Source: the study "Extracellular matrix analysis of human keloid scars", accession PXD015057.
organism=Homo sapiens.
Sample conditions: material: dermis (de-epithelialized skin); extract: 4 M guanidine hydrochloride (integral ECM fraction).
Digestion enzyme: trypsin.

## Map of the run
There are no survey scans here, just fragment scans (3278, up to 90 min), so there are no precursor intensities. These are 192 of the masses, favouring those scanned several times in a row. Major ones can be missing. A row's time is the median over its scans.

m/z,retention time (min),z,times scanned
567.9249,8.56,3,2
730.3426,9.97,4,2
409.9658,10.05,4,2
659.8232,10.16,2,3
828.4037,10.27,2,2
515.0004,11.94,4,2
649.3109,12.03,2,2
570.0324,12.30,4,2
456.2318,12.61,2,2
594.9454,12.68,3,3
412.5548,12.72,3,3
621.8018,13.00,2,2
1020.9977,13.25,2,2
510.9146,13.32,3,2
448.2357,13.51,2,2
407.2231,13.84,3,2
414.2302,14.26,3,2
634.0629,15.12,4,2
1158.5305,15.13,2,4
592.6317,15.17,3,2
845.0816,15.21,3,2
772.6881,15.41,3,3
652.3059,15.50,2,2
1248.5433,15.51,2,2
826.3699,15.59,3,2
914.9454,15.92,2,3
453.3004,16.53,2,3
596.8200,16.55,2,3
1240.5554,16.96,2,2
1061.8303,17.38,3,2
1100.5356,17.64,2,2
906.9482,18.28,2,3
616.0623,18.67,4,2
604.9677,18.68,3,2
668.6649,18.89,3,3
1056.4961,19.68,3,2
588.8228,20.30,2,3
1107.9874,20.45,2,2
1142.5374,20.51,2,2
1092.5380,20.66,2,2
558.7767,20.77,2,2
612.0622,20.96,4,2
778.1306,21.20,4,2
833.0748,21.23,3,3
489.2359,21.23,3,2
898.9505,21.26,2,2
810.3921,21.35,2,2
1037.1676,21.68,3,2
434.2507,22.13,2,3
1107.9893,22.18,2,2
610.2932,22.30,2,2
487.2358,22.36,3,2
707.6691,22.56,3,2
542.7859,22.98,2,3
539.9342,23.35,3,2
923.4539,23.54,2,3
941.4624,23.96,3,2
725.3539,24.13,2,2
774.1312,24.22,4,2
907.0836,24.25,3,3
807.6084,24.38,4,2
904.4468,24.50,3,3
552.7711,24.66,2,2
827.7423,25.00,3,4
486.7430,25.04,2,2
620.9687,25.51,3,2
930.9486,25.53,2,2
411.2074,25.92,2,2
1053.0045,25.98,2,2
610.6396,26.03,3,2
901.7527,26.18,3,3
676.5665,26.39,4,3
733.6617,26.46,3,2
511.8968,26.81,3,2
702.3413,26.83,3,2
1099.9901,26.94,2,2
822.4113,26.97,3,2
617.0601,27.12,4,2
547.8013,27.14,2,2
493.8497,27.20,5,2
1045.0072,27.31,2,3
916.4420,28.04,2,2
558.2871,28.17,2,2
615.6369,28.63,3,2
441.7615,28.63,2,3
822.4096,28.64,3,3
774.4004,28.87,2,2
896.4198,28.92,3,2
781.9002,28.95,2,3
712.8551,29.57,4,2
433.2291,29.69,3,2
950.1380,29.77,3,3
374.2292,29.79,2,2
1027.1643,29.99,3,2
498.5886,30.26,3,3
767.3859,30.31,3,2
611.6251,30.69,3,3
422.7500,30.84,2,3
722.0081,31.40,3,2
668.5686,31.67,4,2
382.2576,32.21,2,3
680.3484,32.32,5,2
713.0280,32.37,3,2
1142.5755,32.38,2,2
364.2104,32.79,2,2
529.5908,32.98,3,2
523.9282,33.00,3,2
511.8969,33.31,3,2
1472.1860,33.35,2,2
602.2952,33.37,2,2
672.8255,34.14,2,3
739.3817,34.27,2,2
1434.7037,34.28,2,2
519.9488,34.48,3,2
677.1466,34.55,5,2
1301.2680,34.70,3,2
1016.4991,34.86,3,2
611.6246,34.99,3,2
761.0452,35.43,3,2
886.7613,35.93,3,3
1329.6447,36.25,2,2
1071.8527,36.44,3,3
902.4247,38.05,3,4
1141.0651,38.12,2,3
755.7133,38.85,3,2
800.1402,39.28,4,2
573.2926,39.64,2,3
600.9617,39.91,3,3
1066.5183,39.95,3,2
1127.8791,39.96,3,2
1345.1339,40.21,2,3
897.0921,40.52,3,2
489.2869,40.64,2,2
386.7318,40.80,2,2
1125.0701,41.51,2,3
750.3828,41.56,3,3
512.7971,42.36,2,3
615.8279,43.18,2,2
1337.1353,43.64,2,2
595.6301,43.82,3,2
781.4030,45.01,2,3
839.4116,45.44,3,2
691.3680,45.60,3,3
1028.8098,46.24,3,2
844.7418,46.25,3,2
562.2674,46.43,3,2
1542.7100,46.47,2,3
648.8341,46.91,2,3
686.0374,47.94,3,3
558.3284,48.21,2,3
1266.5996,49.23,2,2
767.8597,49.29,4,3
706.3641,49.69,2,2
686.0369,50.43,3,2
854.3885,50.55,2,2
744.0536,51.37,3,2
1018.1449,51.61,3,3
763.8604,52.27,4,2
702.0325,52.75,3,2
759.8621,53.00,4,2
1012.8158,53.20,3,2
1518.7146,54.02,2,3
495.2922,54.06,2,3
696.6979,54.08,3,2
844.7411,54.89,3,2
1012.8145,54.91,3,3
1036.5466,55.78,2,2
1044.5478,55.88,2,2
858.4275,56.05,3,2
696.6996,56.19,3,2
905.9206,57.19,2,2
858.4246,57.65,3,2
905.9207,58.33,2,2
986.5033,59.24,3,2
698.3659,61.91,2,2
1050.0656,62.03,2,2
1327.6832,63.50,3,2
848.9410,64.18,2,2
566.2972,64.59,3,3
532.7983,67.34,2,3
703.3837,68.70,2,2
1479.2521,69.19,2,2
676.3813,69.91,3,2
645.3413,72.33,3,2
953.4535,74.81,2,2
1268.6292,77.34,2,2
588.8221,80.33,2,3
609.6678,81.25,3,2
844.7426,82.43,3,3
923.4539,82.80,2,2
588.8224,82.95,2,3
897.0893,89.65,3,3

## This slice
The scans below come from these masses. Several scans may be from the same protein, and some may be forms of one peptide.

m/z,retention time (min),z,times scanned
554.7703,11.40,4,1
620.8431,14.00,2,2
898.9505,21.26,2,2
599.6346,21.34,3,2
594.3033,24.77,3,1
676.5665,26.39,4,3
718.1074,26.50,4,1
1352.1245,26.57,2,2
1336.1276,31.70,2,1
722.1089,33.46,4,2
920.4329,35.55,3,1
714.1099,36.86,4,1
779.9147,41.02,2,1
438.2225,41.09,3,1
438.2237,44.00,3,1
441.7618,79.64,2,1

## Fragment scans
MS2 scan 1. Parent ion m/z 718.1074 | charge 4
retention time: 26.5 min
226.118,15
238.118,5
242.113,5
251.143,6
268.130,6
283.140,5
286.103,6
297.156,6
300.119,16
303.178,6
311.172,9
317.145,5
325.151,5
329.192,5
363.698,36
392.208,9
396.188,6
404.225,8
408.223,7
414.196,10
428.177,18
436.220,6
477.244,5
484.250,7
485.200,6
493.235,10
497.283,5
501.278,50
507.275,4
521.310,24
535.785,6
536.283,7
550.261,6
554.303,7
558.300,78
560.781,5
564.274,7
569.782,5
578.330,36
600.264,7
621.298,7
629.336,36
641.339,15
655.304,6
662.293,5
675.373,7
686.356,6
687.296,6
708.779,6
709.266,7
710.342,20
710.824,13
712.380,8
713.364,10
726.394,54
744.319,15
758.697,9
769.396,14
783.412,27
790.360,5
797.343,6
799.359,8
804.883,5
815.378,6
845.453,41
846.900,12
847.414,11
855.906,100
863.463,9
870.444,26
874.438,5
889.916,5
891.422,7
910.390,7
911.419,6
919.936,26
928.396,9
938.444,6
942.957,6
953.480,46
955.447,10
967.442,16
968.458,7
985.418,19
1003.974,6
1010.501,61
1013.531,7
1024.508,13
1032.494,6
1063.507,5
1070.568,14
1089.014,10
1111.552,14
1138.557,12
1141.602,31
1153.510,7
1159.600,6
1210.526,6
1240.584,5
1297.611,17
Peak labels: y(3) 303.178, y(4) 404.225, y(5) 501.278, y(5)(2+) 251.143, y(6) 558.300, y(7) 629.336, y(8) 726.394, y(8)(2+) 363.698, y(9) 783.412, y(9)(2+) 392.208, y(10) 870.444, y(11)(2+) 484.250, y(12) 1024.508, y(13) 1111.552, y(14) 1240.584, y(15) 1297.611, y(16)(2+) 713.364, y(19)(2+) 855.906, y(20)(2+) 891.422, y(21)(2+) 919.936, y(22)(2+) 955.447, y(23)(2+) 1003.974, y(24)(2+) 1032.494, y(25)(2+) 1089.014, y(26)(3+) 758.697, b(10) 863.463, b(14) 1159.600, y(19)-18(2+) 846.900, y(21)-17(2+) 911.419, b(4)-18 311.172, b(5)-18 408.223, b(6)-18 521.310, b(7)-18 578.330, b(10)-18 845.453, b(12)-18 1013.531, b(13)-18 1070.568, b(14)-18 1141.602, b(22)-18(2+) 942.957, b(25)-18(2+) 1063.507, int(GPA) 226.118, int(GAP[Oxidation]) 242.113, int(GPP[Oxidation]) 268.130, int(GPAG) 283.140, int(P[Oxidation]GD) 286.103, int(PAGA) 297.156, int(GPP[Oxidation]G) 325.151, int(P[Oxidation]GPAG) 396.188, int(P[Oxidation]GDK) 414.196, int(PP[Oxidation]GPA) 436.220, int(P[Oxidation]GDKGE) 600.264
Leading candidate: GLTGPIGPP[Oxidation]GPAGAP[Oxidation]GDKGESGPSGPAGPTGAR
Posterior probability: 0.75

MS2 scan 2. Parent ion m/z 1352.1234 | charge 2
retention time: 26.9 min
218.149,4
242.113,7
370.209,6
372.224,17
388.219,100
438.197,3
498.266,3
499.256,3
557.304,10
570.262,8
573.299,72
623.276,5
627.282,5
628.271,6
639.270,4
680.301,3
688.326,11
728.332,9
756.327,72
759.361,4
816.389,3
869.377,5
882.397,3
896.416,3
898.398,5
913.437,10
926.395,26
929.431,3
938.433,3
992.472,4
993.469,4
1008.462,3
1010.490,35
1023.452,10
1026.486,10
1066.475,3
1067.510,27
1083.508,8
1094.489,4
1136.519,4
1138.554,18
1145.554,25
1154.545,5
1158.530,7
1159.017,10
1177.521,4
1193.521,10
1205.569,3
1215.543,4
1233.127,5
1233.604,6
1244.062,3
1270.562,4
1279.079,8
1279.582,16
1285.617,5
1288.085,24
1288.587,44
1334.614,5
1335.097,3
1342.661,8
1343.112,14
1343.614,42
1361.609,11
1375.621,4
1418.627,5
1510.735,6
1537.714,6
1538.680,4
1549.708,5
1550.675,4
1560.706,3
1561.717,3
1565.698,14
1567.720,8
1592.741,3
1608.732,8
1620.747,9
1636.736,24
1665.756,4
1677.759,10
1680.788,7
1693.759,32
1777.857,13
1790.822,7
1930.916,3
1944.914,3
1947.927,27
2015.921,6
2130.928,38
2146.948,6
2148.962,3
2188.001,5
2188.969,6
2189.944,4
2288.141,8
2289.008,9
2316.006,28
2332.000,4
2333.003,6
Peak labels: y(2) 218.149, y(4) 388.219, y(6) 573.299, y(7) 688.326, y(8) 759.361, y(9) 816.389, y(10) 913.437, y(11) 1010.490, y(12) 1067.510, y(13) 1138.554, y(14) 1285.617, y(15) 1342.661, y(17) 1510.735, y(19) 1680.788, y(20) 1777.857, y(22) 1947.927, y(25)(2+) 1145.554, y(28)(2+) 1288.085, b(3) 242.113, b(6) 570.262, b(7) 627.282, b(8) 756.327, b(9) 869.377, b(10) 926.395, b(11) 1023.452, b(13) 1193.521, b(15) 1361.609, b(16) 1418.627, b(17) 1565.698, b(18) 1636.736, b(19) 1693.759, b(20) 1790.822, b(22) 1944.914, b(23) 2015.921, b(23)(2+) 1008.462, b(24) 2130.928, b(25) 2188.001, b(25)(2+) 1094.489, b(26) 2316.006, b(26)(2+) 1158.530, b(29)(2+) 1279.079, y(4)-18 370.209, y(5)-17 499.256, y(10)-17 896.416, y(11)-18 992.472, y(11)-17 993.469, y(22)-17 1930.916, y(28)-17(2+) 1279.582, b(29)-17(2+) 1270.562, a(8) 728.332, a(10) 898.398, a(18) 1608.732, a(19) 1665.756, prec-18(2+) 1343.112, prec-17(2+) 1343.614, int(P[Oxidation]GPP[Oxidation]G) 438.197, int(P[Oxidation]GDRGE) 628.271, y(28)(2+) isotope 1288.587
Leading candidate: GAP[Oxidation]GDRGEP[Oxidation]GPP[Oxidation]GPAGFAGPPGADGQP[Oxidation]GAK
Posterior probability: 0.75

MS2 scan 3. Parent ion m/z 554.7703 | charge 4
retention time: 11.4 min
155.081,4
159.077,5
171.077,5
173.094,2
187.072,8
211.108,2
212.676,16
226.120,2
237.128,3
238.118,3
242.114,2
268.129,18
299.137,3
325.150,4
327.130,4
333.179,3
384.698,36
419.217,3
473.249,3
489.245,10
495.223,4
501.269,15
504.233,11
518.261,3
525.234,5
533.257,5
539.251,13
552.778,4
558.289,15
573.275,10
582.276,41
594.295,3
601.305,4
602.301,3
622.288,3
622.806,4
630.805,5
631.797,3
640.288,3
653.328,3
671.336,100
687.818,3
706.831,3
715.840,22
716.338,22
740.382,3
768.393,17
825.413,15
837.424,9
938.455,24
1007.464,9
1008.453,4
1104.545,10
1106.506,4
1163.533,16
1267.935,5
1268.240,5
Peak labels: y(3) 333.179, y(5) 501.269, y(6) 558.289, y(7) 671.336, y(8) 768.393, y(8)(2+) 384.698, y(9) 825.413, y(10) 938.455, y(11)(2+) 518.261, b(2) 187.072, y(7)-18 653.328, b(4)-18 327.130, b(6)-18 495.223, b(11)-18 1007.464, b(11)-17 1008.453, b(11)-18(2+) 504.233, b(13)-18 1163.533, b(13)-18(2+) 582.276, b(14)-18(2+) 630.805, b(15)-17(2+) 687.818, b(16)-18(2+) 715.840, b(16)-17(2+) 716.338, a(2) 159.077, int(GP) 155.081, int(P[Oxidation]G) 171.077, int(PP[Oxidation]) 211.108, int(GPA) 226.120, int(GPP[Oxidation]) 268.129, int(GPP[Oxidation]G) 325.150, int(P[Oxidation]GPAGE) 525.234
Leading candidate: GETGPAGRP[Oxidation]GEVGPP[Oxidation]GPP[Oxidation]GPAGEK
Posterior probability: 0.35

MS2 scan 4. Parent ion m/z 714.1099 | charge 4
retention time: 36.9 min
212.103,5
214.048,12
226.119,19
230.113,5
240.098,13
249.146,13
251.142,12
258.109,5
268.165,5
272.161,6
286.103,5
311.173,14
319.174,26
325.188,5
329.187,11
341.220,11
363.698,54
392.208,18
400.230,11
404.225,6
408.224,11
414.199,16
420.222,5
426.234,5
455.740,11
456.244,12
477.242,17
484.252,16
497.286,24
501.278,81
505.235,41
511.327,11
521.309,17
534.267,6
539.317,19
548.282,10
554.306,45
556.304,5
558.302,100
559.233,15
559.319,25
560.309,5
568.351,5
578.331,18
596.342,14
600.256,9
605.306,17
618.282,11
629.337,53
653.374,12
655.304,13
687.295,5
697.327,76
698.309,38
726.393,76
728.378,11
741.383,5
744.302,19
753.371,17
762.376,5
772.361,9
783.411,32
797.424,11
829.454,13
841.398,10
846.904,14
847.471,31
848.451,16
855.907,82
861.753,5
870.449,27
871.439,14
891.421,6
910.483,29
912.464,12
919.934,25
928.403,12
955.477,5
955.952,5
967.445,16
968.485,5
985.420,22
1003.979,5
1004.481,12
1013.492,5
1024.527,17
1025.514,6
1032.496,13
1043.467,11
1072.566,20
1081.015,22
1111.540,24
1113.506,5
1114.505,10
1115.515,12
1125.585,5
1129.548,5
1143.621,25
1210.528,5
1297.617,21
Peak labels: y(4) 404.225, y(5) 501.278, y(5)(2+) 251.142, y(6) 558.302, y(7) 629.337, y(8) 726.393, y(8)(2+) 363.698, y(9) 783.411, y(9)(2+) 392.208, y(10) 870.449, y(11)(2+) 484.252, y(12) 1024.527, y(13) 1111.540, y(15) 1297.617, y(19)(2+) 855.907, y(20)(2+) 891.421, y(21)(2+) 919.934, y(23)(2+) 1003.979, y(24)(2+) 1032.496, y(25)(2+) 1081.015, y(26)(2+) 1129.548, y(26)(3+) 753.371, y(27)(3+) 772.361, b(3) 272.161, b(4) 329.187, b(5) 426.234, b(6) 539.317, b(7) 596.342, b(10) 847.471, b(13) 1072.566, b(14) 1143.621, y(19)-18(2+) 846.904, b(4)-18 311.173, b(5)-18 408.224, b(6)-18 521.309, b(7)-18 578.331, b(10)-18 829.454, b(14)-18 1125.585, a(6) 511.327, int(TGA-18) 212.103, int(GPA) 226.119, int(TGA) 230.113, int(GPI) 268.165, int(P[Oxidation]GD) 286.103, int(GPIG) 325.188, int(P[Oxidation]GDK) 414.199, int(PPGPA) 420.222
Leading candidate: GLTGPIGPPGPAGAP[Oxidation]GDKGESGPSGPAGPTGAR
Posterior probability: 0.70

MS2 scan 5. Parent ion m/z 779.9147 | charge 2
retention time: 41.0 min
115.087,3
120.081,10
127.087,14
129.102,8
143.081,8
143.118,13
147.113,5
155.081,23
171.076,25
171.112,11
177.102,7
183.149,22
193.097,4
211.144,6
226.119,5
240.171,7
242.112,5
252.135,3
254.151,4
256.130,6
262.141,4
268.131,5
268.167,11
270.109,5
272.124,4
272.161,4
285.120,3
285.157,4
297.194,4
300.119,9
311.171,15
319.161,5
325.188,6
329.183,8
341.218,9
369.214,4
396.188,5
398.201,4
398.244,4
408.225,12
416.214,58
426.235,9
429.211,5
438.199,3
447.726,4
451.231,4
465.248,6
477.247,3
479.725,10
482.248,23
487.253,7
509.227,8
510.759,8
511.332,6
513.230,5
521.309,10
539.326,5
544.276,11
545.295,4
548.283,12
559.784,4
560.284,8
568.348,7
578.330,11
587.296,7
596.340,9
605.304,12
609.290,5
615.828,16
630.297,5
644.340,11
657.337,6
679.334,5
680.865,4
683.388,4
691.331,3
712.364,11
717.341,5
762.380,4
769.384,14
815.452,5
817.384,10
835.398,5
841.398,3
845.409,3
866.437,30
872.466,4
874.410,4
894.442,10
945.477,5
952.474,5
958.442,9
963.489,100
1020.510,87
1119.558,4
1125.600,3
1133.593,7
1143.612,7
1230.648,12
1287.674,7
Peak labels: y(1) 147.113, y(2) 262.141, y(3) 319.161, y(4) 416.214, y(5) 487.253, y(6) 544.276, y(8) 712.364, y(9) 769.384, y(10) 866.437, y(11) 963.489, y(11)(2+) 482.248, y(12) 1020.510, y(12)(2+) 510.759, y(13) 1133.593, y(14) 1230.648, y(14)(2+) 615.828, y(15) 1287.674, y(15)(2+) 644.340, b(2) 171.112, b(3) 272.161, b(4) 329.183, b(5) 426.235, b(7) 596.340, b(14) 1143.612, y(1)-18 129.102, y(4)-18 398.201, y(11)-18 945.477, b(3)-18 254.151, b(4)-18 311.171, b(5)-18 408.225, b(6)-18 521.309, b(7)-18 578.330, b(14)-18 1125.600, a(2) 143.118, a(7) 568.348, int(GP-28) 127.087, int(GP) 155.081, int(PI-28) 183.149, int(PI) 211.144, int(GPA) 226.119, int(GPP) 252.135, int(TGP) 256.130, int(GPI) 268.167, int(PGD) 270.109, int(GPIG) 325.188, int(LTGP) 369.214, int(PGPAGA) 451.231, int(PPGPAG) 477.247
Leading candidate: GLTGPIGPPGPAGAPGDK
Posterior probability: 0.99

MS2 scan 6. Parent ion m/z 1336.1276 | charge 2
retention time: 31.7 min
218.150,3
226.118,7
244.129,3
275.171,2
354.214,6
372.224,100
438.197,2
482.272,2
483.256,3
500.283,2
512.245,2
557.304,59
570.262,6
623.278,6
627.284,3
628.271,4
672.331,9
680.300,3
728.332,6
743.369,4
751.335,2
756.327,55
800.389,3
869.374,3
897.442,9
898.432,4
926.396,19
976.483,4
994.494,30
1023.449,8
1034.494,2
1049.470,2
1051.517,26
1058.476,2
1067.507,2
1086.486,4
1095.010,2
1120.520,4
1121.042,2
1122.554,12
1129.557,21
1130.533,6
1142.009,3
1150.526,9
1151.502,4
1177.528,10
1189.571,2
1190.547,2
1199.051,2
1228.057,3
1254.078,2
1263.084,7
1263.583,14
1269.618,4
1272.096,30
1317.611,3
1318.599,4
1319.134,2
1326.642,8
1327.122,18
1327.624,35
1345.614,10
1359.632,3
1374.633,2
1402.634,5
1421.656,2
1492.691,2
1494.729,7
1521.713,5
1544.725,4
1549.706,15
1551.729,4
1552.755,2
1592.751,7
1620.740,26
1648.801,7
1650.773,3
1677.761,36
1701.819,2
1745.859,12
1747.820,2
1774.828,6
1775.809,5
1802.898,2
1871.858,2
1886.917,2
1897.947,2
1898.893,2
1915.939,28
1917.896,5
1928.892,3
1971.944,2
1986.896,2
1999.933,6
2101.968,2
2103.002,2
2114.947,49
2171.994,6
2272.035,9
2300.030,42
Peak labels: y(2) 218.150, y(3) 275.171, y(4) 372.224, y(5) 500.283, y(6) 557.304, y(7) 672.331, y(8) 743.369, y(9) 800.389, y(10) 897.442, y(11) 994.494, y(12) 1051.517, y(13) 1122.554, y(14) 1269.618, y(15) 1326.642, y(17) 1494.729, y(19) 1648.801, y(20) 1745.859, y(21) 1802.898, y(22) 1915.939, y(25)(2+) 1129.557, y(28)(2+) 1272.096, b(6) 570.262, b(7) 627.284, b(8) 756.327, b(9) 869.374, b(10) 926.396, b(11) 1023.449, b(13) 1177.528, b(15) 1345.614, b(16) 1402.634, b(17) 1549.706, b(18) 1620.740, b(19) 1677.761, b(20) 1774.828, b(21) 1871.858, b(22) 1928.892, b(23) 1999.933, b(24) 2114.947, b(25)(2+) 1086.486, b(26) 2300.030, b(26)(2+) 1150.526, b(27)(2+) 1199.051, b(29)(2+) 1263.084, y(4)-18 354.214, y(5)-17 483.256, y(11)-18 976.483, y(12)-17 1034.494, y(22)-17 1898.893, y(25)-17(2+) 1121.042, y(28)-17(2+) 1263.583, b(24)-17(2+) 1049.470, b(26)-17(2+) 1142.009, b(29)-18(2+) 1254.078, a(8) 728.332, a(15) 1317.611, a(16) 1374.633, a(17) 1521.713, a(18) 1592.751, a(26) 2272.035, prec-18(2+) 1327.122, prec-17(2+) 1327.624, int(QP) 226.118, int(PPGAD) 438.197, int(P[Oxidation]GDRGE) 628.271
Leading candidate: GAP[Oxidation]GDRGEP[Oxidation]GPPGPAGFAGPPGADGQPGAK
Posterior probability: 0.55

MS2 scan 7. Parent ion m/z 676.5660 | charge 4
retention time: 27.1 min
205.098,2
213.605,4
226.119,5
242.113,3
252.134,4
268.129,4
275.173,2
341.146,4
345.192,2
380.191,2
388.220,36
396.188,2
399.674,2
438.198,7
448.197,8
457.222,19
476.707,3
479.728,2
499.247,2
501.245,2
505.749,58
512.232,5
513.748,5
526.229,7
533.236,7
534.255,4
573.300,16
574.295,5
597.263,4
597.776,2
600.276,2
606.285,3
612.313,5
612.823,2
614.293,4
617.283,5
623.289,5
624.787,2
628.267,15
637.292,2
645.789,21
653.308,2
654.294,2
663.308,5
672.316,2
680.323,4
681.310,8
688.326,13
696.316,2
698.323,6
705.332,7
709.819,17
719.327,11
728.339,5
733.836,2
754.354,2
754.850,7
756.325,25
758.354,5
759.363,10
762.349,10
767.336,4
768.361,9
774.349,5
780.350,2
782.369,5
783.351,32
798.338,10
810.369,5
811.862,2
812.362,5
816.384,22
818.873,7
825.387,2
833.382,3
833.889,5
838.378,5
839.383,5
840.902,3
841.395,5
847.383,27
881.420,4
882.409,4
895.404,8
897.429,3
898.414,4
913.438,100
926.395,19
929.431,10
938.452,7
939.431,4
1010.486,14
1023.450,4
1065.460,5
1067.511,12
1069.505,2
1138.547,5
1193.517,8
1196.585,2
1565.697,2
Peak labels: y(3) 275.173, y(4) 388.220, y(6) 573.300, y(7) 688.326, y(8) 759.363, y(9) 816.384, y(10) 913.438, y(10)(2+) 457.222, y(11) 1010.486, y(11)(2+) 505.749, y(12) 1067.511, y(12)(2+) 534.255, y(13) 1138.547, y(19)(2+) 840.902, b(3) 242.113, b(8) 756.325, b(10) 926.395, b(11) 1023.450, b(11)(2+) 512.232, b(13) 1193.517, b(13)(2+) 597.263, b(14)(2+) 645.789, b(15)(2+) 681.310, b(16)(2+) 709.819, b(17) 1565.697, b(17)(2+) 783.351, b(18)(2+) 818.873, b(19)(2+) 847.383, y(5)-17 499.247, y(15)-17(2+) 663.308, b(17)-18(2+) 774.349, b(19)-18(2+) 838.378, int(GF) 205.098, int(GPA) 226.119, int(GPP) 252.134, int(P[Oxidation]GP) 268.129, int(PGAD) 341.146, int(P[Oxidation]GPAG) 396.188, int(P[Oxidation]GPP[Oxidation]G) 438.198, int(PAGFAG) 501.245, int(PGADGQ) 526.229, int(P[Oxidation]GDRGE) 628.267
Leading candidate: GAP[Oxidation]GDRGEP[Oxidation]GPP[Oxidation]GPAGFAGPPGADGQP[Oxidation]GAK
Posterior probability: 0.65

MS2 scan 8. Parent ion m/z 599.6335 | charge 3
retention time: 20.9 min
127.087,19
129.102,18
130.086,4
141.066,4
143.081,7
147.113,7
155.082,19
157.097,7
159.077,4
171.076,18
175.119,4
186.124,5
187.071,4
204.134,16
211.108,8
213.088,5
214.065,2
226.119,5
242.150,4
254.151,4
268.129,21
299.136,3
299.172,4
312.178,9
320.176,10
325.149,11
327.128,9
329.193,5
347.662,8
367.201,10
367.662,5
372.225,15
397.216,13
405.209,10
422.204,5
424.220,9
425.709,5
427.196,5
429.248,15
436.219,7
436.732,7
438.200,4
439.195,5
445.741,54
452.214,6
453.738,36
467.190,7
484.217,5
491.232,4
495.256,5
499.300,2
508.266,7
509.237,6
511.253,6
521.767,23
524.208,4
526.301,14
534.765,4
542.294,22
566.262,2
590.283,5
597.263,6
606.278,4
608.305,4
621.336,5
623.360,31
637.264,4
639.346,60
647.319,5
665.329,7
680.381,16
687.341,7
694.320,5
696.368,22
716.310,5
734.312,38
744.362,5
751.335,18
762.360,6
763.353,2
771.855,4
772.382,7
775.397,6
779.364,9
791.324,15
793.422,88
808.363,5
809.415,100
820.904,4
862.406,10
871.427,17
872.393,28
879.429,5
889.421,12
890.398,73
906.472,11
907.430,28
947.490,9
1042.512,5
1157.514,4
Peak labels: y(1) 147.113, y(2) 204.134, y(4) 372.225, y(5) 429.248, y(6) 542.294, y(7) 639.346, y(7)(2+) 320.176, y(8) 696.368, y(9) 793.422, y(9)(2+) 397.216, y(10)(2+) 445.741, y(11) 947.490, y(16)(2+) 687.341, y(18)(2+) 772.382, y(19)(2+) 820.904, b(2) 157.097, b(3) 254.151, b(4) 367.201, b(5) 424.220, b(7) 608.305, b(8) 665.329, b(9) 779.364, b(11) 907.430, y(1)-17 130.086, y(2)-18 186.124, b(8)-18 647.319, b(11)-18 889.421, b(11)-17 890.398, a(2) 129.102, a(11) 879.429, int(GP-28) 127.087, int(P[Oxidation]G-28) 143.081, int(GP) 155.082, int(P[Oxidation]G) 171.076, int(PP[Oxidation]) 211.108, int(AGP) 226.119, int(GPP[Oxidation]) 268.129, int(GPSG) 299.136, int(GPP[Oxidation]G) 325.149, int(PGPP[Oxidation]G) 422.204, int(PSGNA) 427.196, int(PP[Oxidation]GPA) 436.219, int(PP[Oxidation]GPS) 452.214, int(PSGNAG) 484.217, int(PP[Oxidation]GPSG) 509.237
Leading candidate: VGPP[Oxidation]GPSGNAGPPGPP[Oxidation]GPAGK
Posterior probability: 0.70

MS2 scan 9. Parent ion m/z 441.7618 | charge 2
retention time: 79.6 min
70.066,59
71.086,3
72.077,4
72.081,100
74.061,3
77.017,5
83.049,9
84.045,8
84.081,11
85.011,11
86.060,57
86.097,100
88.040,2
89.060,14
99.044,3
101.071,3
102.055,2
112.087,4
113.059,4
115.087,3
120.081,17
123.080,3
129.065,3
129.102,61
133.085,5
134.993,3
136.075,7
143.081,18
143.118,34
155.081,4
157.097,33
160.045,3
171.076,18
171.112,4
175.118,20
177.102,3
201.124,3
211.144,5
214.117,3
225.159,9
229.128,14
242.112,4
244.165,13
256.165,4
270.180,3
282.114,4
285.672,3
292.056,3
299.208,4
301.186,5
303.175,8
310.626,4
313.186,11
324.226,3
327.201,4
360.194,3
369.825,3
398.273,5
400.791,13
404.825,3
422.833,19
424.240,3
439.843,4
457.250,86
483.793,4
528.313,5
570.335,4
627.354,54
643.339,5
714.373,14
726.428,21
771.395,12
Peak labels: y(1) 175.118, y(2) 303.175, y(3) 360.194, y(4) 457.250, y(4)(2+) 229.128, y(5) 570.335, y(5)(2+) 285.672, y(6) 627.354, y(7) 726.428, b(2) 157.097, b(3) 256.165, b(4) 313.186, a(2) 129.102, int(GL-28) 143.118, int(PG) 155.081, int(GL) 171.112, int(LP) 211.144, int(VGL) 270.180, immonium P 70.066, immonium V 72.081, immonium Q-17 84.045, immonium L/I 86.097, immonium Q 101.071, immonium R-17 112.087
Leading candidate: GVVGLPGQR
Posterior probability: 0.99

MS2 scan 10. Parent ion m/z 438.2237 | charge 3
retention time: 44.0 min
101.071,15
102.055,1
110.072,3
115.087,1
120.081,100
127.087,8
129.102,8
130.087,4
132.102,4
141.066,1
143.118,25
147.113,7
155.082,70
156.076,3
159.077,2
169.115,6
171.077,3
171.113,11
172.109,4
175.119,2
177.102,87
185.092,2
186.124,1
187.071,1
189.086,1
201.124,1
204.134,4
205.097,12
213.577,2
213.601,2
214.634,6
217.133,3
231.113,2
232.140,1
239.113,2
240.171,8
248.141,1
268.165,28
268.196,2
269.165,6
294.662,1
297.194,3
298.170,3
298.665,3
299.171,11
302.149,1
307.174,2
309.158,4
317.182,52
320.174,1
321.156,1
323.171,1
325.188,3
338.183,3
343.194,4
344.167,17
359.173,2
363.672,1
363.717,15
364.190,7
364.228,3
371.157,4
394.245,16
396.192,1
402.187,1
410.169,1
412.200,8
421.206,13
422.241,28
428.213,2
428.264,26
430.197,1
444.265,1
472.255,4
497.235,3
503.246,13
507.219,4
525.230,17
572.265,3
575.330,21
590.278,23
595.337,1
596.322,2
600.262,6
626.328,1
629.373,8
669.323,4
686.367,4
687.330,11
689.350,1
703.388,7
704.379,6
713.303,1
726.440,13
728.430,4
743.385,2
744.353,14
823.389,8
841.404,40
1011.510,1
Peak labels: y(1) 147.113, y(2) 204.134, y(3) 317.182, y(5) 503.246, y(6) 590.278, y(7) 687.330, y(7)(2+) 344.167, y(8) 744.353, y(9) 841.404, y(9)(2+) 421.206, y(11) 1011.510, b(2) 205.097, b(3) 302.149, b(4) 359.173, b(5) 472.255, b(7) 626.328, y(1)-18 129.102, y(1)-17 130.087, y(2)-18 186.124, y(3)-18 299.171, y(4)-18 428.213, y(6)-18 572.265, y(7)-18 669.323, y(8)-18(2+) 363.672, y(9)-18 823.389, y(9)-18(2+) 412.200, a(2) 177.102, int(PG-28) 127.087, int(GL-28) 143.118, int(PG) 155.082, int(GE-28) 159.077, int(P[Oxidation]G) 171.077, int(GL) 171.113, int(PS) 185.092, int(GE) 187.071, int(PGL) 268.165, int(GLPG) 325.188, int(PSGE) 371.157, int(PGLPG) 422.241, int(PGPSGE) 525.230, immonium E 102.055, immonium F 120.081
Leading candidate: GFPGLPGPSGEP[Oxidation]GK
Posterior probability: 0.90

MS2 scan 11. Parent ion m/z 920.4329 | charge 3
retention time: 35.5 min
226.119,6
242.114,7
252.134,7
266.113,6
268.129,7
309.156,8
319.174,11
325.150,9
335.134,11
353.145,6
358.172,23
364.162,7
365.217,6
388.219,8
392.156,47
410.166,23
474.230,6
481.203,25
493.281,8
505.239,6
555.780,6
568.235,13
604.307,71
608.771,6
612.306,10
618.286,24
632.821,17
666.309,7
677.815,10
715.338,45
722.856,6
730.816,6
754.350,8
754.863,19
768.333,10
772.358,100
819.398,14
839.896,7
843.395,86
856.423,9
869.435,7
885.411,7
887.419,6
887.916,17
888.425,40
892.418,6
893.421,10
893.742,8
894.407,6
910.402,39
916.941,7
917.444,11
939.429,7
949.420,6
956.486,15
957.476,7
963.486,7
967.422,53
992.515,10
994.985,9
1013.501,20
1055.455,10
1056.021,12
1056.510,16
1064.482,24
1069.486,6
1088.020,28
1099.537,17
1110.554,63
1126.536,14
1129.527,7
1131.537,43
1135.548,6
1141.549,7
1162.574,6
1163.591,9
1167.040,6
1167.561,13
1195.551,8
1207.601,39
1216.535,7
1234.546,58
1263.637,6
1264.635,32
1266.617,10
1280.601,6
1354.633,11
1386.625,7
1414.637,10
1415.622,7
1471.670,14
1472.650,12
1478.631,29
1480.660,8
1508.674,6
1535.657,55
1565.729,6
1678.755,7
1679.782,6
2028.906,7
Peak labels: y(3) 319.174, y(5) 505.239, y(6) 618.286, y(7) 715.338, y(7)(2+) 358.172, y(8) 772.358, y(9) 843.395, y(10) 956.486, y(11) 1013.501, y(12) 1110.554, y(12)(2+) 555.780, y(13) 1207.601, y(13)(2+) 604.307, y(14) 1264.635, y(14)(2+) 632.821, y(16)(2+) 754.863, y(17) 1565.729, y(18)(2+) 839.896, y(19)(2+) 888.425, y(20)(2+) 916.941, y(21)(2+) 994.985, y(23)(2+) 1088.020, y(24)(2+) 1131.537, y(25)(2+) 1167.040, y(26)(2+) 1195.551, y(8)-18 754.350, b(3)-17 266.113, b(4)-17 353.145, b(5)-17 410.166, b(6)-17 481.203, b(7)-17 568.235, b(10)-17 910.402, b(11)-17 967.422, b(12)-17 1064.482, b(14)-17 1234.546, b(16)-17 1478.631, b(17)-17 1535.657, b(17)-17(2+) 768.333, int(AGP) 226.119, int(GPS) 242.114, int(GPP) 252.134, int(GPP[Oxidation]) 268.129, int(GPPG) 309.156, int(GPP[Oxidation]G) 325.150, int(PPGL) 365.217, int(PPGLAG) 493.281, y(20)(2+) isotope 917.444
Leading candidate: QGPSGASGERGPP[Oxidation]GP[Oxidation]MGPPGLAGPP[Oxidation]GESGR
Posterior probability: 0.55
Competing matches: QGPSGASGERGPP[Oxidation]GPM[Oxidation]GPPGLAGPP[Oxidation]GESGR (0.30)
The fragments leave the site open.

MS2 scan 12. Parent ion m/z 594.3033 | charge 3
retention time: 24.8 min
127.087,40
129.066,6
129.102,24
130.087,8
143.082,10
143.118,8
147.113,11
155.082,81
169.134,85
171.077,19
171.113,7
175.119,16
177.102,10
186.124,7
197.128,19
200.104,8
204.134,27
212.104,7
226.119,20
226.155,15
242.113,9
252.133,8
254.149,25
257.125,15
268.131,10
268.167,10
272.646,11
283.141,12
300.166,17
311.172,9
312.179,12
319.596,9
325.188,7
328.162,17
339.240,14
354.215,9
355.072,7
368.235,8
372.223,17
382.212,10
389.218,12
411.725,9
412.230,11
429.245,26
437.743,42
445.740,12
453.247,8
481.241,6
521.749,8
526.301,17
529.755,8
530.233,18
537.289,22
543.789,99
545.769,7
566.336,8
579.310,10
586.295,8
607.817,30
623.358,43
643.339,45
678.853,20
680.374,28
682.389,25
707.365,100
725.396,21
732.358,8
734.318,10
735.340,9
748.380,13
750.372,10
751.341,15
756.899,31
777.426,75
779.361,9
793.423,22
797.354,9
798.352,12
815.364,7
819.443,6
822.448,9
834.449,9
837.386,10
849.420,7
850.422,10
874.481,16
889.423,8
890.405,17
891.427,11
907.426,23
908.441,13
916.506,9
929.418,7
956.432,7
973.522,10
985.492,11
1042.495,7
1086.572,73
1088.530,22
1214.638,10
Peak labels: y(1) 147.113, y(2) 204.134, y(4) 372.223, y(5) 429.245, y(6) 526.301, y(7) 623.358, y(7)(2+) 312.179, y(8) 680.374, y(9) 777.426, y(9)(2+) 389.218, y(10) 874.481, y(10)(2+) 437.743, b(3) 254.149, b(9) 779.361, b(11) 907.426, y(1)-17 130.087, y(2)-18 186.124, y(4)-18 354.215, b(11)-18 889.423, b(11)-17 890.405, a(2) 129.102, a(3) 226.155, int(AGP) 226.119, int(GPS) 242.113, int(GPP) 252.133, int(GPP[Oxidation]) 268.131, int(GPAG) 283.141
Leading candidate: VGPP[Oxidation]GPSGNAGPPGPPGPAGK
Posterior probability: 0.60

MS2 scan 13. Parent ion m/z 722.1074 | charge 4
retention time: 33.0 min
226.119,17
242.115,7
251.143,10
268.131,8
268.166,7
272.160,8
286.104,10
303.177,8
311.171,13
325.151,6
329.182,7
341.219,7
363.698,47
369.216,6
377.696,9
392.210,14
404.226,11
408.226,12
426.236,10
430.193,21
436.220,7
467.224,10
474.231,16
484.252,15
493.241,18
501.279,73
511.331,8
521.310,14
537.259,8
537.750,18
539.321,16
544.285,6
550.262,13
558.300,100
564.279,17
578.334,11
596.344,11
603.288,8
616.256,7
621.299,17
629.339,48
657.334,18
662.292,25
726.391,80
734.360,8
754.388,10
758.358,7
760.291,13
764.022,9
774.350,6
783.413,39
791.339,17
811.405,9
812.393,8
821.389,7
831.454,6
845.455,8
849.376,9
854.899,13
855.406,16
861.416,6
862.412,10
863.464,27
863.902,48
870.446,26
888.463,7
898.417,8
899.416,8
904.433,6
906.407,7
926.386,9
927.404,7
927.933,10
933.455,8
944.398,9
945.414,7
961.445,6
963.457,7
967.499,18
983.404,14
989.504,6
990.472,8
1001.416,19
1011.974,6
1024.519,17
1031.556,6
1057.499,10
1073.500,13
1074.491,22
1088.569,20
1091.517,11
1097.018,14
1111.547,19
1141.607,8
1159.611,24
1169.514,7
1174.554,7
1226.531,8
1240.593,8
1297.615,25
Peak labels: none
Leading candidate: unknown

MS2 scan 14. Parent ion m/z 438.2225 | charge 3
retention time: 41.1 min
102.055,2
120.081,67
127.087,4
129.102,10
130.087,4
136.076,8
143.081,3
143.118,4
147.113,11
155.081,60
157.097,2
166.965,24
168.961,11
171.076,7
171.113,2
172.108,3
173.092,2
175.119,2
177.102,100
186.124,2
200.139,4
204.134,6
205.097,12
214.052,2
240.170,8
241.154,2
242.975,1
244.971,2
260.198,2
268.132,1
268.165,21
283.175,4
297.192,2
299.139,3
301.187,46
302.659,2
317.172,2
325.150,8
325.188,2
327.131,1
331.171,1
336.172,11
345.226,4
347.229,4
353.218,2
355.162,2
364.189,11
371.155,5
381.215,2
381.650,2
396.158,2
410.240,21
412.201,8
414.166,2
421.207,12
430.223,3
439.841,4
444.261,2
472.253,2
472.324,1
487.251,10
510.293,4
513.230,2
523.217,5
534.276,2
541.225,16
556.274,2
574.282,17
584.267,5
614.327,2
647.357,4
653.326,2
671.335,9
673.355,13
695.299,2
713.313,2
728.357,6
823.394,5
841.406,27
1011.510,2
Same precursor as scan 10, but 3 min earlier. A modification may sit on another residue here, which would move the fragments between the two sites. The peaks in common include scan 10's b(2), b(5), y(1), y(2), y(9), y(9)(2+) and y(11).
Peak labels: y(1) 147.113, y(2) 204.134, y(3) 301.187, y(5) 487.251, y(6) 574.282, y(7) 671.335, y(7)(2+) 336.172, y(8) 728.357, y(9) 841.406, y(9)(2+) 421.207, y(11) 1011.510, b(2) 205.097, b(5) 472.253, y(1)-18 129.102, y(1)-17 130.087, y(2)-18 186.124, y(3)-18 283.175, y(6)-18 556.274, y(7)-18 653.326, y(9)-18 823.394, y(9)-18(2+) 412.201, a(2) 177.102, a(5) 444.261, int(PG-28) 127.087, int(P[Oxidation]G-28) 143.081, int(GL-28) 143.118, int(PG) 155.081, int(P[Oxidation]G) 171.076, int(GL) 171.113, int(PGL) 268.165, int(P[Oxidation]GPS) 355.162, int(PSGE) 371.155, int(PGLP[Oxidation]) 381.215, int(P[Oxidation]GPSGE) 541.225, immonium E 102.055, immonium F 120.081
Leading candidate: GFPGLP[Oxidation]GPSGEPGK
Posterior probability: 0.90

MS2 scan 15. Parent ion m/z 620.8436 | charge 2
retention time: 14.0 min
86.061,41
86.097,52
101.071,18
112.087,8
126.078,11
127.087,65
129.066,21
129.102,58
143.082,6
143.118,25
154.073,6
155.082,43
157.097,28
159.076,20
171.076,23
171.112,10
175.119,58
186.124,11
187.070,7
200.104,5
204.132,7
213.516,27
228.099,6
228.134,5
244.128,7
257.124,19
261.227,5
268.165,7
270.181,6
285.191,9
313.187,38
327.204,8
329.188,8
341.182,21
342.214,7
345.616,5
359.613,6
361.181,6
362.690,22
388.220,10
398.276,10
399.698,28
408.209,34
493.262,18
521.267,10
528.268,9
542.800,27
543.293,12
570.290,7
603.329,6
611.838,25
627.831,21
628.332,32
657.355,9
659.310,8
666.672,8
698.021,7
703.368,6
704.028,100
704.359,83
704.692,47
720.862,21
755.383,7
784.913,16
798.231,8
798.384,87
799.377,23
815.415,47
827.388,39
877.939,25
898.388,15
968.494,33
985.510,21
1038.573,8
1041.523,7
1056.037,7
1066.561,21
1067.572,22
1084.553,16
Against scan 9, the neutral mass is about 358.16 Da heavier. The peaks in common include that scan's b(2), b(4) and y(1). Moved by the same mass, divided by the ion's charge: that scan's y(4) to 815.415 (y(7) here), y(4)(2+) to 408.209 (y(7)(2+) here), y(6) to 985.510 (y(9) here).
Peak labels: y(1) 175.119, y(3) 361.181, y(7) 815.415, y(7)(2+) 408.209, y(9) 985.510, y(9)(2+) 493.262, y(10)(2+) 542.800, b(2) 157.097, b(4) 313.187, b(11) 1066.561, y(7)-17 798.384, y(7)-17(2+) 399.698, y(9)-17 968.494, y(10)-17 1067.572, a(2) 129.102, a(4) 285.191, a(11) 1038.573, prec-18(2+) 611.838, int(VGL) 270.181, int(GLP[Oxidation]G) 341.182, immonium L/I 86.097, immonium Q 101.071, immonium R-17 112.087
Leading candidate: GVVGLP[Oxidation]GQRGER
Posterior probability: 0.60

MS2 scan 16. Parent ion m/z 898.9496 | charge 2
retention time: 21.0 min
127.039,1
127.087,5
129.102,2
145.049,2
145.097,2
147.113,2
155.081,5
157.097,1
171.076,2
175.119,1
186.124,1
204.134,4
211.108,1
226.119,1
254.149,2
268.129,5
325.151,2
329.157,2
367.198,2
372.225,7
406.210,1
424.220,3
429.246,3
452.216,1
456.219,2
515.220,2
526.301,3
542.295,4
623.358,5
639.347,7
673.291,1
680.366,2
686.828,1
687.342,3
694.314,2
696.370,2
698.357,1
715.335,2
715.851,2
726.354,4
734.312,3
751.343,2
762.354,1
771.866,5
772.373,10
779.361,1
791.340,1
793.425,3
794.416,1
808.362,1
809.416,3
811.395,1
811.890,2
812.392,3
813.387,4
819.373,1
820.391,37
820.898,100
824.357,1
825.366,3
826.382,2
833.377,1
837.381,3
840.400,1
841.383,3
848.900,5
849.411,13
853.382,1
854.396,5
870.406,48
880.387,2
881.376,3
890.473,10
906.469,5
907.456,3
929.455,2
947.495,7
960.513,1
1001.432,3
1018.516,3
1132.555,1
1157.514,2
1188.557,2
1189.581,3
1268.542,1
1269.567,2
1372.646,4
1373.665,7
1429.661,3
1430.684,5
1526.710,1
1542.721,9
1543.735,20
Peak labels: y(1) 147.113, y(2) 204.134, y(4) 372.225, y(5) 429.246, y(6) 542.295, y(7) 639.347, y(8) 696.370, y(9) 793.425, y(10) 890.473, y(11) 947.495, y(12) 1018.516, y(13) 1132.555, y(14) 1189.581, y(16) 1373.665, y(16)(2+) 687.342, y(17) 1430.684, y(17)(2+) 715.851, y(18) 1543.735, y(18)(2+) 772.373, y(19)(2+) 820.898, y(20)(2+) 849.411, b(2) 157.097, b(3) 254.149, b(4) 367.198, b(5) 424.220, b(9) 779.361, y(2)-18 186.124, y(18)-17 1526.710, y(19)-18(2+) 811.890, y(19)-17(2+) 812.392, y(20)-18(2+) 840.400, b(5)-18 406.210, b(9)-17 762.354, b(10)-17 833.377, a(2) 129.102, int(GP-28) 127.087, int(GP) 155.081, int(P[Oxidation]G) 171.076, int(PP[Oxidation]) 211.108, int(AGP) 226.119, int(GPP[Oxidation]) 268.129, int(GPP[Oxidation]G) 325.151, int(PP[Oxidation]GPS) 452.216
Leading candidate: VGPP[Oxidation]GPSGNAGPPGPP[Oxidation]GPAGK
Posterior probability: 0.45
Competing matches: VGPP[Oxidation]GPSGNAGPP[Oxidation]GPPGPAGK (0.25)
The fragments leave the site open.

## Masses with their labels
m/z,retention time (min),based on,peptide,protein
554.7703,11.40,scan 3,GETGPAGRP[Oxidation]GEVGPP[Oxidation]GPP[Oxidation]GPAGEK (only a guess),"COL1A1, if the peptide is right"
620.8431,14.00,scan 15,GVVGLP[Oxidation]GQRGER (uncertain),"COL1A1, if the peptide is right"
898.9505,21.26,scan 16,VGPP[Oxidation]GPSGNAGPPGPP[Oxidation]GPAGK (only a guess),"COL1A1, if the peptide is right"
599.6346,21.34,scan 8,VGPP[Oxidation]GPSGNAGPPGPP[Oxidation]GPAGK (uncertain),"COL1A1, if the peptide is right"
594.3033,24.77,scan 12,VGPP[Oxidation]GPSGNAGPPGPPGPAGK (uncertain),"COL1A1, if the peptide is right"
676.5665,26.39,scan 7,GAP[Oxidation]GDRGEP[Oxidation]GPP[Oxidation]GPAGFAGPPGADGQP[Oxidation]GAK (uncertain),"COL1A1, if the peptide is right"
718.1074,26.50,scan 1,GLTGPIGPP[Oxidation]GPAGAP[Oxidation]GDKGESGPSGPAGPTGAR (uncertain),"COL1A1, if the peptide is right"
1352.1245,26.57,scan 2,GAP[Oxidation]GDRGEP[Oxidation]GPP[Oxidation]GPAGFAGPPGADGQP[Oxidation]GAK (uncertain),"COL1A1, if the peptide is right"
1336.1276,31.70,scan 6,GAP[Oxidation]GDRGEP[Oxidation]GPPGPAGFAGPPGADGQPGAK (uncertain),"COL1A1, if the peptide is right"
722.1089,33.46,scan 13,not assigned,-
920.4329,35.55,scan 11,QGPSGASGERGPP[Oxidation]GP[Oxidation]MGPPGLAGPP[Oxidation]GESGR (site uncertain),COL1A1
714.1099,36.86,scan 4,GLTGPIGPPGPAGAP[Oxidation]GDKGESGPSGPAGPTGAR (uncertain),"COL1A1, if the peptide is right"
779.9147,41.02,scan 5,GLTGPIGPPGPAGAPGDK,COL1A1
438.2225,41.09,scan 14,GFPGLP[Oxidation]GPSGEPGK,COL1A1 (or a close relative)
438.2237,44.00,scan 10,GFPGLPGPSGEP[Oxidation]GK,COL1A1 (or a close relative)
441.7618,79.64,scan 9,GVVGLPGQR,COL1A1

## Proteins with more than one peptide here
- Scans 5, 9, 10, 11 and 14: 4 peptides of Collagen alpha-1(I) chain (COL1A1, P02452). These scans cover residues 764-781, 959-967 and 971-1014 of its 1464 residues. 1 of the peptides could also come from a close relative. Scans 1, 2, 3, 4, 6, 7, 8, 12, 15 and 16 may belong here too.